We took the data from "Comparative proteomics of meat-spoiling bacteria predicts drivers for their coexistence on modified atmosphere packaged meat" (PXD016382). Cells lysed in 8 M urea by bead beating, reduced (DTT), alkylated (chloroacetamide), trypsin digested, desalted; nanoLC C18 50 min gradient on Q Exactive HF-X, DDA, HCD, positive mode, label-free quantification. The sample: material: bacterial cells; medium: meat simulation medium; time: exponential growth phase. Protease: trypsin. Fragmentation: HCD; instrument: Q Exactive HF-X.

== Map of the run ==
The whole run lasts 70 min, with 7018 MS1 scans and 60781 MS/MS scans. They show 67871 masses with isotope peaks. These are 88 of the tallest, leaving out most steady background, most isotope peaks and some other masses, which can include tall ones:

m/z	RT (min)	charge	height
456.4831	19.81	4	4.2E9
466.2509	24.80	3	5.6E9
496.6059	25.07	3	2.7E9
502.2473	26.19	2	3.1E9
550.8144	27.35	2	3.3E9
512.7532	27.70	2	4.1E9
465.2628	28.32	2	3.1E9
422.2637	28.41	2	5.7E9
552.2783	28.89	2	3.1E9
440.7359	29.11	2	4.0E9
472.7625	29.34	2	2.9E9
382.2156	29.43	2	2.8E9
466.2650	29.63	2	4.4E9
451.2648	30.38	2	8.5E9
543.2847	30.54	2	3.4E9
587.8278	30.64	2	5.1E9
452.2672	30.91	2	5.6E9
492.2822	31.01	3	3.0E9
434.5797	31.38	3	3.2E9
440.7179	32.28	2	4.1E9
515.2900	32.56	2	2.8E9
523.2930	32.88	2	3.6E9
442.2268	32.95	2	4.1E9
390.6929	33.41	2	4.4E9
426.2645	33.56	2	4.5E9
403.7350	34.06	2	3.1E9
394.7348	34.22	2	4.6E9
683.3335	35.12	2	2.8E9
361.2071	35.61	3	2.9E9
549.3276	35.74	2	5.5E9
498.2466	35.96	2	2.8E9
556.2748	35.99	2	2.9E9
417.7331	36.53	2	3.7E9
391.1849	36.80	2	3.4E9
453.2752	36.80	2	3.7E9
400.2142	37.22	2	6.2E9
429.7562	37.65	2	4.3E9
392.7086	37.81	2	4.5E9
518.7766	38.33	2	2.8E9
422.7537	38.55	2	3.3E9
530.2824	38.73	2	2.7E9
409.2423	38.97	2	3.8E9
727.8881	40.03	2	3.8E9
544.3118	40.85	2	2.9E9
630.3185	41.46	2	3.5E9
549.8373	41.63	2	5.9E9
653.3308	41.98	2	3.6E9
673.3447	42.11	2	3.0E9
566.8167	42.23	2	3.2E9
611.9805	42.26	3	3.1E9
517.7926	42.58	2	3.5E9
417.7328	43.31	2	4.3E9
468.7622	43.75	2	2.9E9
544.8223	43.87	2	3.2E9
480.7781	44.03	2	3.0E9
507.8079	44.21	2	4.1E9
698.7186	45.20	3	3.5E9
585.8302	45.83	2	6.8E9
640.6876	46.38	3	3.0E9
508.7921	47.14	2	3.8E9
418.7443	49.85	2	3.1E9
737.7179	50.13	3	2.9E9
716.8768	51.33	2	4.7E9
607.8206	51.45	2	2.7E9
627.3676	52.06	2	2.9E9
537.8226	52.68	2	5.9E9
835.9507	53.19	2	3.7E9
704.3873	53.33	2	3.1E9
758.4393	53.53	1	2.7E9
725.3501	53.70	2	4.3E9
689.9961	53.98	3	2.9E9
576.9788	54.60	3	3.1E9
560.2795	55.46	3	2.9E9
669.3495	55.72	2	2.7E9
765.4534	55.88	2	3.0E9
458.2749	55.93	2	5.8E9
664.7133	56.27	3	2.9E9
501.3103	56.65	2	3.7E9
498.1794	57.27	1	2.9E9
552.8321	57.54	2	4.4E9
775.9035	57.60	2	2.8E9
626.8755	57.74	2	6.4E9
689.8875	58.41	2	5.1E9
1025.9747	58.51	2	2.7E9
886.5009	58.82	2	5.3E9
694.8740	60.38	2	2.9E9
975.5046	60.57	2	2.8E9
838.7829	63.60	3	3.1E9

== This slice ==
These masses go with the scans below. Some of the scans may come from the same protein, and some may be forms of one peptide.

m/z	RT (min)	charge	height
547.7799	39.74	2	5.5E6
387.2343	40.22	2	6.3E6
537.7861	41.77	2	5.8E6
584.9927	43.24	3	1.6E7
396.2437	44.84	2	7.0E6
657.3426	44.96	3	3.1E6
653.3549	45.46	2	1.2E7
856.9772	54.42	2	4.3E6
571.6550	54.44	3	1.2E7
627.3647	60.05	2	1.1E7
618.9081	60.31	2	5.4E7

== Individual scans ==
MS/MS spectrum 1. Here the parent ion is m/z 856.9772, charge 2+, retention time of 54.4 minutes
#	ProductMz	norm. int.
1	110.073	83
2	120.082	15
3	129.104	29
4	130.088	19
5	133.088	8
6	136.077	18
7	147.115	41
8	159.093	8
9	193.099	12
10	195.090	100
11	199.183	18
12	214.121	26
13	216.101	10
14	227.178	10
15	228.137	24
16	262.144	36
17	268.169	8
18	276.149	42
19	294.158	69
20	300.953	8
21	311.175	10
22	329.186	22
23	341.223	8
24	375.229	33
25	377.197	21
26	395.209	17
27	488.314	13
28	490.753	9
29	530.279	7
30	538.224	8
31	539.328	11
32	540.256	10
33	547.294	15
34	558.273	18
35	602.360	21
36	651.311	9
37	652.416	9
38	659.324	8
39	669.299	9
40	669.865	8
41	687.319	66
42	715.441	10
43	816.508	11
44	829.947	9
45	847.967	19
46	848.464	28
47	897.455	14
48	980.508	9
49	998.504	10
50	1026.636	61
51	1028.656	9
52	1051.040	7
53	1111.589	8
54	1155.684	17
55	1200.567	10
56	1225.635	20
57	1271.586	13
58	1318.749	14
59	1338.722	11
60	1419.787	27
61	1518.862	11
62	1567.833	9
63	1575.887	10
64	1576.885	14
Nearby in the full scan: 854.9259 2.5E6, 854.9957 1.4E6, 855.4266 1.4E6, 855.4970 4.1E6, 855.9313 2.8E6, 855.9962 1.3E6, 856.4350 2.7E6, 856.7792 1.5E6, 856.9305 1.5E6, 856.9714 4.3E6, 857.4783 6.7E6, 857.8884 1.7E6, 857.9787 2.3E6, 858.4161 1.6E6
Annotation: y1 (147.115) | y2 (262.144) | y3 (375.229) | y4 (488.314) | y5 (602.360) | y6 (715.441) | y9 (1026.636) | y10 (1155.684) | y11 (1318.749) | y12 (1419.787) | y13 (1518.862) | y14 (1575.887) | b2 (195.090) | b3 (294.158) | b4 (395.209) | b5 (558.273) | b6 (687.319) | b8 (897.455) | b9 (998.504) | b10 (1111.589) | b11 (1225.635) | b12 (1338.722) | b12++ (669.865) | y1-H2O (129.104) | y1-NH3 (130.088) | b3-H2O (276.149) | b4-H2O (377.197) | b5-H2O (540.256) | b6-H2O (669.299) | b9-H2O (980.508) | b9-H2O++ (490.753) | b10-H2O++ (547.294) | a5 (530.279) | a6 (659.324) | prec-H2O++ (847.967) | prec-NH3++ (848.464) | int. IL-CO (199.183) | int. IL (227.178) | int. LN (228.137) | int. TLN-H2O (311.175) | int. TLN (329.186) | int. LNI (341.223) | int. PLTLN (539.328) | int. PLTLNI (652.416) | imm. H (110.073) | imm. Y (136.077) | y14 M+1 (1576.885)
Suggested sequence: HGVTYEPLTLNILDK
Est. probability: 0.99
Also possible: none in contention
Protein: Cys-tRNA(Pro)/Cys-tRNA(Cys) deacylase (KII88_08420, A0AB35G1B2)

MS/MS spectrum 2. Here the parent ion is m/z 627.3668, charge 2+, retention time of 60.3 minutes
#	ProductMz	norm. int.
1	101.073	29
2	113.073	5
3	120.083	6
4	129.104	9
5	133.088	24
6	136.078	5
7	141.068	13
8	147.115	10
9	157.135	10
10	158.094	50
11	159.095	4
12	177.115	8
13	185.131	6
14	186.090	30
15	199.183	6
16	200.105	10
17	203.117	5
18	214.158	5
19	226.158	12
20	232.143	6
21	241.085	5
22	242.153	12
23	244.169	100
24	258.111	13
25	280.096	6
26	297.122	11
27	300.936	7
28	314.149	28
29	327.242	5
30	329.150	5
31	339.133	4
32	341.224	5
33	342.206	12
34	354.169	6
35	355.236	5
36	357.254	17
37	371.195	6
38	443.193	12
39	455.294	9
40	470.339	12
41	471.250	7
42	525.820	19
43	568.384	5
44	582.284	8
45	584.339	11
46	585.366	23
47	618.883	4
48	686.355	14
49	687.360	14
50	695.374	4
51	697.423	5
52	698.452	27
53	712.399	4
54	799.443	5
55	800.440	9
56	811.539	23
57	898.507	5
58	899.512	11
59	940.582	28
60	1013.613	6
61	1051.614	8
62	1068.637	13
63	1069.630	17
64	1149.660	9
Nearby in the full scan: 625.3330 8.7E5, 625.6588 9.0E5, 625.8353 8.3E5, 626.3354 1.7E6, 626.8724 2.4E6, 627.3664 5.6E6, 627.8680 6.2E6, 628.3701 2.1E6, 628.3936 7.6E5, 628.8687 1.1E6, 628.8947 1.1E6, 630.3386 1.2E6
Annotation: y1 (147.115) | y2 (244.169) | y3 (357.254) | y4 (470.339) | y5 (585.366) | y6 (698.452) | y7 (811.539) | y8 (940.582) | y9 (1068.637) | b2 (186.090) | b3 (314.149) | b4 (443.193) | y1-H2O (129.104) | y2-H2O (226.158) | y9-NH3 (1051.614) | y9-H2O++ (525.820) | b3-NH3 (297.122) | a2 (158.094) | int. AQ (200.105) | int. QE (258.111) | int. AQE (329.150) | int. LLD (342.206) | int. QEL (371.195) | int. LLDL (455.294) | int. ELLD (471.250) | imm. Q (101.073)
Suggested sequence: NAQELLDLLPK
Est. probability: 0.99
Also possible: none in contention
Protein: PucR family transcriptional regulator ligand-binding domain-containing protein (KII88_07620, A0AB35G0S5)
Likely co-fragmented peptide: AIGLVIPELDGR (2+), giving b2 (185.131) | y2 (232.143) | b3 (242.153) | b4 (355.236) | y6 (686.355) | y7 (799.443) | y8 (898.507)

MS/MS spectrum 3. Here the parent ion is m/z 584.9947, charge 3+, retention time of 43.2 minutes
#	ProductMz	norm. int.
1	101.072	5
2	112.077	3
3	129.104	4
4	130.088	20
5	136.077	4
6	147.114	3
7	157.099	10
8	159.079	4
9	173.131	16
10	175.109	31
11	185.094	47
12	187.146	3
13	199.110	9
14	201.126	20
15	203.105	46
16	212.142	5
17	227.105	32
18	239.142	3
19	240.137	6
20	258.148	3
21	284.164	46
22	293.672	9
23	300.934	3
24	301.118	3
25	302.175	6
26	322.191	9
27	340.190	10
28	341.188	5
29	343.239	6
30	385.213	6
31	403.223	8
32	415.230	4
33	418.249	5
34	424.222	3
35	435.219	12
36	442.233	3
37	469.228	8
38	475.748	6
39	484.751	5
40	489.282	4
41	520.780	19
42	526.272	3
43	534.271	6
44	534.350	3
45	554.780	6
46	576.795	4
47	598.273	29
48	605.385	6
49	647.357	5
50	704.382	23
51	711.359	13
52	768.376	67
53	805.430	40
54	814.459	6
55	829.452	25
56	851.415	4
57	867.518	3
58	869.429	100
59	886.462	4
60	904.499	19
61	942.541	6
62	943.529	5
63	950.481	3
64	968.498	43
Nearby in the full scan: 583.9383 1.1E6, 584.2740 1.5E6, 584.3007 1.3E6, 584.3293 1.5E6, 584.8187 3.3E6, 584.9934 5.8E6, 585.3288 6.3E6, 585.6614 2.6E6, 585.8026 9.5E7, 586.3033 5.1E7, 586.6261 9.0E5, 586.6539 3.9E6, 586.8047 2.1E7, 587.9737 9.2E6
Annotation: -
Suggested sequence: unidentified

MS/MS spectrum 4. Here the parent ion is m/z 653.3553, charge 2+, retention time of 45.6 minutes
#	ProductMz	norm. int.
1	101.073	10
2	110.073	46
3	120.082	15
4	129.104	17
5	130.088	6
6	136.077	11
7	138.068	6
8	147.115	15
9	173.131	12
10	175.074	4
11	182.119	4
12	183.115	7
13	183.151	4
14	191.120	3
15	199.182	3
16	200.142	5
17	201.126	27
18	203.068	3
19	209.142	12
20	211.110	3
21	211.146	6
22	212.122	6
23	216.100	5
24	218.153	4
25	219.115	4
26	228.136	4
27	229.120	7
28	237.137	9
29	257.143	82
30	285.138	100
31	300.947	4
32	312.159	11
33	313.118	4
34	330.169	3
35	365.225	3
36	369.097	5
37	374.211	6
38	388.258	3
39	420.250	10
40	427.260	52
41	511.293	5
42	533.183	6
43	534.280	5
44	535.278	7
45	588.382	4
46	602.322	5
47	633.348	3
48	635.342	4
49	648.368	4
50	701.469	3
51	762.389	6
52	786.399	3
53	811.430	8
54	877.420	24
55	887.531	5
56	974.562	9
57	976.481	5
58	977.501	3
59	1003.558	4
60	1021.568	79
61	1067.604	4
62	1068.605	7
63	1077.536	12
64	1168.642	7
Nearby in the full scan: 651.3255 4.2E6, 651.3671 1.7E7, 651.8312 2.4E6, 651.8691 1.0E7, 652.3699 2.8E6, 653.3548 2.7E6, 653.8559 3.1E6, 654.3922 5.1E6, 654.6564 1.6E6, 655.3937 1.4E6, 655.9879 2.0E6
Annotation: y1 (147.115) | y2 (218.153) | y4 (420.250) | y5 (535.278) | y6 (648.368) | y7 (811.430) | y9 (1021.568) | y9++ (511.293) | y10 (1168.642) | b2 (285.138) | y1-H2O (129.104) | y1-NH3 (130.088) | y2-H2O (200.142) | y2-NH3 (201.126) | y9-H2O (1003.558) | a2 (257.143) | int. PI-CO (183.151) | int. PI (211.146) | int. ID (229.120) | int. IDT-H2O (312.159) | int. IDT (330.169) | int. PIY (374.211) | int. PIYID (602.322) | imm. H (110.073) | imm. F (120.082) | imm. Y (136.077)
Suggested sequence: HFPIYIDTTAK
Est. probability: 0.99
Also possible: none in contention
Protein: Cys-tRNA(Pro)/Cys-tRNA(Cys) deacylase (KII88_08420, A0AB35G1B2)
Likely co-fragmented peptide: DSQSGELSLLQK (2+), giving b2 (203.068) | y3 (388.258) | y5 (588.382) | y6 (701.469) | y8 (887.531) | y9 (974.562)

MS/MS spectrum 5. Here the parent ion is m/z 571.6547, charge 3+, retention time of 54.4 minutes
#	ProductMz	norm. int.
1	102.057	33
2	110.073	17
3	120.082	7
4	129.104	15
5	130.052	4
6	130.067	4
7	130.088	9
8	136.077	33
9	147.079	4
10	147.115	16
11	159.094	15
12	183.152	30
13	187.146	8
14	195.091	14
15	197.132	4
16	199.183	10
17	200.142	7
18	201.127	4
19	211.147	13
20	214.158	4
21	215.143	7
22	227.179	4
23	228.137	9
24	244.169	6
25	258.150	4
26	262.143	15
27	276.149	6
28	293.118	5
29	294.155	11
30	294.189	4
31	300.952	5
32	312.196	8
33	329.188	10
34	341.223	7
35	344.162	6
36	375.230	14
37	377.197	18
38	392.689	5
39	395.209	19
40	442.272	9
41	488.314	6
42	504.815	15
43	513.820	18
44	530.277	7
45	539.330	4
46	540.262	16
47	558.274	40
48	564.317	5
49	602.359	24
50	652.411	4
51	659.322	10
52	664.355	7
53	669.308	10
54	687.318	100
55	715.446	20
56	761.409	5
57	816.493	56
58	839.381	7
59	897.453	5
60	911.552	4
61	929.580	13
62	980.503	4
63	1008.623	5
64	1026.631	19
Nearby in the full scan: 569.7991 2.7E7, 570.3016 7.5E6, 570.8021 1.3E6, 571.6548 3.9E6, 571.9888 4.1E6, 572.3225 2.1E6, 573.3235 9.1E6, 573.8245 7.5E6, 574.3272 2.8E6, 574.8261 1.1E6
Same neutral mass as scan 1, at another charge and at about the same time. Shared peaks include scan 1's b8, y1, y2, y3, y4, y5, y6 and y9.
Annotation: y1 (147.115) | y2 (262.143) | y3 (375.230) | y4 (488.314) | y5 (602.359) | y6 (715.446) | y7 (816.493) | y8 (929.580) | y9 (1026.631) | y9++ (513.820) | b2 (195.091) | b4 (395.209) | b5 (558.274) | b6 (687.318) | b6++ (344.162) | b7++ (392.689) | b8 (897.453) | y1-H2O (129.104) | y1-NH3 (130.088) | y9-H2O (1008.623) | y9-H2O++ (504.815) | b3-H2O (276.149) | b4-H2O (377.197) | b5-H2O (540.262) | b6-H2O (669.308) | b9-H2O (980.503) | a5 (530.277) | a6 (659.322) | int. PL-CO (183.152) | int. LT-CO (187.146) | int. LT-H2O (197.132) | int. IL-CO (199.183) | int. LN-CO (200.142) | int. VT (201.127) | int. PL (211.147) | int. LT (215.143) | int. IL (227.179) | int. LN (228.137) | int. GVT (258.150) | int. YE (293.118) | int. PLT (312.196) | int. TLN (329.188) | int. LNI (341.223) | int. LTLN (442.272) | int. PLTLN (539.330) | int. PLTLNI (652.411) | imm. E (102.057) | imm. H (110.073) | imm. Y (136.077)
Suggested sequence: HGVTYEPLTLNILDK
Est. probability: 0.99
Also possible: none in contention
Protein: Cys-tRNA(Pro)/Cys-tRNA(Cys) deacylase (KII88_08420, A0AB35G1B2)

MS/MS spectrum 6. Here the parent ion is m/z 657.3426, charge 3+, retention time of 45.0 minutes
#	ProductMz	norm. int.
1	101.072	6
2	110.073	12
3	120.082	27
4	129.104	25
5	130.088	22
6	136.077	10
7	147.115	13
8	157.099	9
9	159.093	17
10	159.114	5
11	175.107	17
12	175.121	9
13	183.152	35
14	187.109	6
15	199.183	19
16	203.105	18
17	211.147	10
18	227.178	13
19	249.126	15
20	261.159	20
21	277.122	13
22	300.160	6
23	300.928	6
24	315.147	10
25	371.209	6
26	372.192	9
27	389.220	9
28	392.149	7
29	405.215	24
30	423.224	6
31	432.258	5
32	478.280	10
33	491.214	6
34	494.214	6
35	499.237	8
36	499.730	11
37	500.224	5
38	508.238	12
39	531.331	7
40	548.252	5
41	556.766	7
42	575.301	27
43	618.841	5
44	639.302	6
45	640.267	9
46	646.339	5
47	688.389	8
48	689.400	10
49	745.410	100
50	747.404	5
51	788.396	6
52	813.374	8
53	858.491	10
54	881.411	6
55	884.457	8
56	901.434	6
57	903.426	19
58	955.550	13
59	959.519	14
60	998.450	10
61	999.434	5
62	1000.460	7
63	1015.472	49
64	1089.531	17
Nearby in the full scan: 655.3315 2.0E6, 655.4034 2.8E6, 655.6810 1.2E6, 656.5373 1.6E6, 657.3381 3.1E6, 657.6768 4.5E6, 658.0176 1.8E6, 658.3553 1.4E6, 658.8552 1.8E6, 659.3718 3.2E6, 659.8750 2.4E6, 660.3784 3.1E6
Annotation: y1 (147.115) | y2 (261.159) | y3 (389.220) | y4 (575.301) | y5 (688.389) | y6 (745.410) | y7 (858.491) | y8 (955.550) | y8++ (478.280) | y16++ (884.457) | b2 (203.105) | b9 (901.434) | b10 (1015.472) | b10++ (508.238) | b11++ (556.766) | y1-H2O (129.104) | y1-NH3 (130.088) | y3-H2O (371.209) | y3-NH3 (372.192) | b10-NH3 (998.450) | b10-H2O++ (499.237) | b10-NH3++ (499.730) | b11-NH3++ (548.252) | int. PI-CO (183.152) | int. PI (211.147) | int. WQ (315.147) | imm. Q (101.072) | imm. H (110.073) | imm. Y (136.077) | imm. W (159.093)
Suggested sequence: TTGYVHGANNPIGIWQNK
Est. probability: 0.99
Also possible: none in contention
Protein: Cys-tRNA(Pro)/Cys-tRNA(Cys) deacylase (KII88_08420, A0AB35G1B2)

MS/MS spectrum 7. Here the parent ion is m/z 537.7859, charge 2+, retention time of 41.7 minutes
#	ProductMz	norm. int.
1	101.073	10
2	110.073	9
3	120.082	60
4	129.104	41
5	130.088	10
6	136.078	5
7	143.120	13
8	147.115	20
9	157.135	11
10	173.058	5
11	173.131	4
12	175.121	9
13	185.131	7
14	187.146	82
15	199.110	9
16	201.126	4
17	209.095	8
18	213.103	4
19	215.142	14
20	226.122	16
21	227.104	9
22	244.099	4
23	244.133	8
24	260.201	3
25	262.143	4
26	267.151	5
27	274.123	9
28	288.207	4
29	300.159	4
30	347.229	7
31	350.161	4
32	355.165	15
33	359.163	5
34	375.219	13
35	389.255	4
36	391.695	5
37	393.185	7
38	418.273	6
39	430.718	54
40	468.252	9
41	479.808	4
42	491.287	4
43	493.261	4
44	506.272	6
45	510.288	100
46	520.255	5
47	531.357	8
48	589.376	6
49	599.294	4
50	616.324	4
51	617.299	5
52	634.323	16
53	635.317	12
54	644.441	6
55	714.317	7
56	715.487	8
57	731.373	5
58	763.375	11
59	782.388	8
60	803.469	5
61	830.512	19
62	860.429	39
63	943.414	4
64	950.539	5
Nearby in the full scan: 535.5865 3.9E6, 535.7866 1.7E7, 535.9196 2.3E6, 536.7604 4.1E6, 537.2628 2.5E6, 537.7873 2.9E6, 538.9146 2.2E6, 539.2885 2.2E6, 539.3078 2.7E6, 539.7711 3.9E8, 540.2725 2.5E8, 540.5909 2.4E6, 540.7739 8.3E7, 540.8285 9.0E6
Annotation: y1 (147.115) | y2 (262.143) | y3 (393.185) | y4 (506.272) | y6 (763.375) | y7 (860.429) | y7++ (430.718) | b2 (215.142) | y1-H2O (129.104) | y1-NH3 (130.088) | y2-H2O (244.133) | y5-H2O (616.324) | y5-NH3 (617.299) | a2 (187.146) | int. PEQ (355.165) | int. LPEQ (468.252) | int. PEQIM (599.294) | int. PEQIMD (714.317) | imm. Q (101.073)
Suggested sequence: TLPEQIMDK
Est. probability: 0.99
Also possible: none in contention
Protein: Cys-tRNA(Pro)/Cys-tRNA(Cys) deacylase (KII88_08420, A0AB35G1B2)
Likely co-fragmented peptide: IATSDATFDVSLNKK (3+), giving b2 (185.131) | y3 (389.255) | y5 (589.376) | y7 (803.469) | y8 (950.539)

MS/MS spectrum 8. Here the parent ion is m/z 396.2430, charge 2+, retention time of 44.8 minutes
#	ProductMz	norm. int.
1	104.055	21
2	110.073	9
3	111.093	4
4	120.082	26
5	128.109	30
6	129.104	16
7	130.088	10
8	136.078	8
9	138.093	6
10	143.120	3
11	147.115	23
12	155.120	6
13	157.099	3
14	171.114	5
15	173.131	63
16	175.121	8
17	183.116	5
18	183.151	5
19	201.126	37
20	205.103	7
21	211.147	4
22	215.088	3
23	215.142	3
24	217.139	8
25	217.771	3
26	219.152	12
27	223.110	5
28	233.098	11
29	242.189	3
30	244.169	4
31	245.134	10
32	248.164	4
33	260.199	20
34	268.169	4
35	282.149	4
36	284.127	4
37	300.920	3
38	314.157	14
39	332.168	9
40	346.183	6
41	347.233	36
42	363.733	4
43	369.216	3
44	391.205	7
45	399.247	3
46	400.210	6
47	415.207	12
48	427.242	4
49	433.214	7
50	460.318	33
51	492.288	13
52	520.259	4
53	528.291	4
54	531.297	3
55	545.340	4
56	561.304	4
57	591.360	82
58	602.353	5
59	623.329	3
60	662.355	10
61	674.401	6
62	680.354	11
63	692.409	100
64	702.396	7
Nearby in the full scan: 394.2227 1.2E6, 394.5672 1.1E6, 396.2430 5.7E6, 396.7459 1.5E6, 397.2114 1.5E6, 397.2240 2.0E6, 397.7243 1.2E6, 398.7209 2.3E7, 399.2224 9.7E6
Annotation: y1 (147.115) | y2 (260.199) | y3 (347.233) | y4 (460.318) | y5 (591.360) | y6 (692.409) | b2 (201.126) | b3 (332.168) | y1-H2O (129.104) | y1-NH3 (130.088) | y2-H2O (242.189) | y6-H2O (674.401) | b2-H2O (183.116) | b3-H2O (314.157) | b4-H2O (427.242) | a2 (173.131) | int. TM-CO (205.103) | int. TM-H2O (215.088) | int. ML-CO (217.139) | int. TM (233.098) | int. ML (245.134) | int. TML (346.183) | int. TMLS (433.214) | imm. M (104.055)
Suggested sequence: VTMLSLK
Est. probability: 0.99
Also possible: none in contention
Protein: Cys-tRNA(Pro)/Cys-tRNA(Cys) deacylase (KII88_08420, A0AB35G1B2)

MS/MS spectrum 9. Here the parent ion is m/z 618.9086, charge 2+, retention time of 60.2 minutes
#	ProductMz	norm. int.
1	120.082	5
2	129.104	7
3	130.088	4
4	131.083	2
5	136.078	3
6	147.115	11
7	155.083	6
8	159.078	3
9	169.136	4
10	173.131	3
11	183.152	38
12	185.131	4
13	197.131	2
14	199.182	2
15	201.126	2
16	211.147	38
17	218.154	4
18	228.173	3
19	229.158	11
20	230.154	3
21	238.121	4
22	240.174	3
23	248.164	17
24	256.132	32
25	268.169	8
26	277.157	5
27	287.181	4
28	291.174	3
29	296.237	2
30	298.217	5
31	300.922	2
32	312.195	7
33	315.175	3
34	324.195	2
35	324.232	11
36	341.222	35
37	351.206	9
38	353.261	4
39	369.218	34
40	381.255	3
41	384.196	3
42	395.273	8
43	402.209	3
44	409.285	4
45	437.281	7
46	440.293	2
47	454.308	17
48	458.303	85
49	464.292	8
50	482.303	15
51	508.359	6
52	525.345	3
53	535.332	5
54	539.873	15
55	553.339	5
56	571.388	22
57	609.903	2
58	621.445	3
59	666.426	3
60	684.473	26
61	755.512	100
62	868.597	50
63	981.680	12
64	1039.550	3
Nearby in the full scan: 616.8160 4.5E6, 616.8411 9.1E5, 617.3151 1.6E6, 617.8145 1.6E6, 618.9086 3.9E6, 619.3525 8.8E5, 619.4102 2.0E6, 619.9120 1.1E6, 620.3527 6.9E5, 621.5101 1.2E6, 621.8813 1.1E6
Annotation: y1 (147.115) | y2 (248.164) | y4 (458.303) | y5 (571.388) | y6 (684.473) | y7 (755.512) | y8 (868.597) | y9 (981.680) | y10++ (539.873) | b2 (159.078) | b3 (256.132) | b4 (369.218) | b5 (482.303) | b6 (553.339) | b7 (666.426) | y1-H2O (129.104) | y1-NH3 (130.088) | y2-H2O (230.154) | y4-H2O (440.293) | b3-H2O (238.121) | b4-H2O (351.206) | b5-H2O (464.292) | b6-H2O (535.332) | a2 (131.083) | a4 (341.222) | a5 (454.308) | a6 (525.345) | prec-H2O++ (609.903) | int. GP (155.083) | int. PL-CO (183.152) | int. IA (185.131) | int. PL (211.147) | int. GPL (268.169) | int. LIA (298.217) | int. PIT (312.195) | int. PLI (324.232) | int. GPLI (381.255) | int. PLIA (395.273) | int. PLIAI (508.359) | int. PLIAIL (621.445)
Suggested sequence: TGPLIAILPITK
Est. probability: 0.99
Also possible: none in contention
Protein: Cys-tRNA(Pro)/Cys-tRNA(Cys) deacylase (KII88_08420, A0AB35G1B2)

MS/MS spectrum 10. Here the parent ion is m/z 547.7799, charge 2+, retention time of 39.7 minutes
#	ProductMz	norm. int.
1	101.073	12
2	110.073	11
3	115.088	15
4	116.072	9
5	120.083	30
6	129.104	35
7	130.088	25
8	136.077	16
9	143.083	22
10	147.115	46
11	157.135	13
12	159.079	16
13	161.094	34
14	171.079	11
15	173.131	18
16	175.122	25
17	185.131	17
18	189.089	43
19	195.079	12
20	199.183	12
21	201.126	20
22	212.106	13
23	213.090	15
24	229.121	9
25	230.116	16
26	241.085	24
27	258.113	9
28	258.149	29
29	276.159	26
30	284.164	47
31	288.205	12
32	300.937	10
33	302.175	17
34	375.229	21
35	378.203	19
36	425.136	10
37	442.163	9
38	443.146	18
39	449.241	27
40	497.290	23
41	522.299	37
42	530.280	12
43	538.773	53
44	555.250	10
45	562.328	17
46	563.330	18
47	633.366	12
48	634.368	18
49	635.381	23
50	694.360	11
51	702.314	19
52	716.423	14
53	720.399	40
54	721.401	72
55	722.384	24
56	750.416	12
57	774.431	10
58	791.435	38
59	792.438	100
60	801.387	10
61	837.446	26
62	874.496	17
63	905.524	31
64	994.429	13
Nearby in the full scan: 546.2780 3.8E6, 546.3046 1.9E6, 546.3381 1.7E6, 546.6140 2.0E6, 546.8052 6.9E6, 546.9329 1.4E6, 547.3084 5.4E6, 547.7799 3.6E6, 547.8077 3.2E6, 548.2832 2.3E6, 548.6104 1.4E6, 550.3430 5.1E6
Annotation: y1 (147.115) | y2 (276.159) | y3 (375.229) | y4 (522.299) | y5 (635.381) | y6 (750.416) | y7 (837.446) | b2 (258.113) | y1-H2O (129.104) | y1-NH3 (130.088) | y2-H2O (258.149) | b2-NH3 (241.085) | b4-H2O (442.163) | b4-NH3 (443.146) | b5-H2O (555.250) | b6-H2O (702.314) | b7-H2O (801.387) | a1 (101.073) | a2 (230.116) | prec-H2O++ (538.773) | imm. F (120.083)
Suggested sequence: QESDIFVEK
Est. probability: 0.99
Also possible: none in contention
Protein: PucR family transcriptional regulator ligand-binding domain-containing protein (KII88_07620, A0AB35G0S5)
Likely co-fragmented peptide: TSIASAIAGSSK (2+), giving b2 (189.089) | b3 (302.175) | y4 (378.203) | y5 (449.241) | y6 (562.328) | y7 (633.366) | y8 (720.399) | y9 (791.435)

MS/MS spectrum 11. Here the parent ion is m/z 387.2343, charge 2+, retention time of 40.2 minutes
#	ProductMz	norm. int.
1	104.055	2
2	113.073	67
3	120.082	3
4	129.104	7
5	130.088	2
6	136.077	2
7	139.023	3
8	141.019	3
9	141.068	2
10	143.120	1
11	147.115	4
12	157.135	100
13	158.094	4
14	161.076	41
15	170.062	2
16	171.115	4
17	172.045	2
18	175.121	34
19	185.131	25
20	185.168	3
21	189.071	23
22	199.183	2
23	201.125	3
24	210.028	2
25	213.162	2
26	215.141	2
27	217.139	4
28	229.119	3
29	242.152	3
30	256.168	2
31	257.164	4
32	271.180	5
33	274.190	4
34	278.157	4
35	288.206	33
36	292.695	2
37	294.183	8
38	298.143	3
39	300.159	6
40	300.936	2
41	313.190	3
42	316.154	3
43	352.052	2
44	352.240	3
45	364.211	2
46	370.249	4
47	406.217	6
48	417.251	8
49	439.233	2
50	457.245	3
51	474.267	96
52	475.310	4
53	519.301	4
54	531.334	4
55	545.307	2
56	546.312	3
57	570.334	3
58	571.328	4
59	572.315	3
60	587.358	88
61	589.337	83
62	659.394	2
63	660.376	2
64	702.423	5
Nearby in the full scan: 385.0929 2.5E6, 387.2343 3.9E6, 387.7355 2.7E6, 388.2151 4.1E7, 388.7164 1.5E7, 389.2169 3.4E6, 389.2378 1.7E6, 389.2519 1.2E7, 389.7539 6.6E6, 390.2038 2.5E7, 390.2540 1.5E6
Annotation: -
Suggested sequence: none found

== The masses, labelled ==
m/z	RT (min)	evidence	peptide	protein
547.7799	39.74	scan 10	QESDIFVEK	PucR family transcriptional regulator ligand-binding domain-containing protein (A0AB35G0S5)
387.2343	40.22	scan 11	unknown	-
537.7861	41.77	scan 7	TLPEQIMDK	Cys-tRNA(Pro)/Cys-tRNA(Cys) deacylase (A0AB35G1B2)
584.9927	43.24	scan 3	unknown	-
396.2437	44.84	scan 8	VTMLSLK	Cys-tRNA(Pro)/Cys-tRNA(Cys) deacylase (A0AB35G1B2)
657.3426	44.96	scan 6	TTGYVHGANNPIGIWQNK	Cys-tRNA(Pro)/Cys-tRNA(Cys) deacylase (A0AB35G1B2)
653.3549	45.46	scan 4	HFPIYIDTTAK	Cys-tRNA(Pro)/Cys-tRNA(Cys) deacylase (A0AB35G1B2)
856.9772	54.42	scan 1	HGVTYEPLTLNILDK	Cys-tRNA(Pro)/Cys-tRNA(Cys) deacylase (A0AB35G1B2)
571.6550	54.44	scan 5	HGVTYEPLTLNILDK	Cys-tRNA(Pro)/Cys-tRNA(Cys) deacylase (A0AB35G1B2)
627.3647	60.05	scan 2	NAQELLDLLPK	PucR family transcriptional regulator ligand-binding domain-containing protein (A0AB35G0S5)
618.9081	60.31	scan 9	TGPLIAILPITK	Cys-tRNA(Pro)/Cys-tRNA(Cys) deacylase (A0AB35G1B2)

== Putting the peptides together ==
- Scans 1, 4, 5, 6, 7, 8 and 9: 6 peptides of Cys-tRNA(Pro)/Cys-tRNA(Cys) deacylase (KII88_08420, A0AB35G1B2). These scans cover residues 9-32, 62-73, 89-95 and 100-128 of its 166 residues.
- Scans 2 and 10: 2 peptides of PucR family transcriptional regulator ligand-binding domain-containing protein (KII88_07620, A0AB35G0S5). These scans cover residues 426-445 of its 515 residues.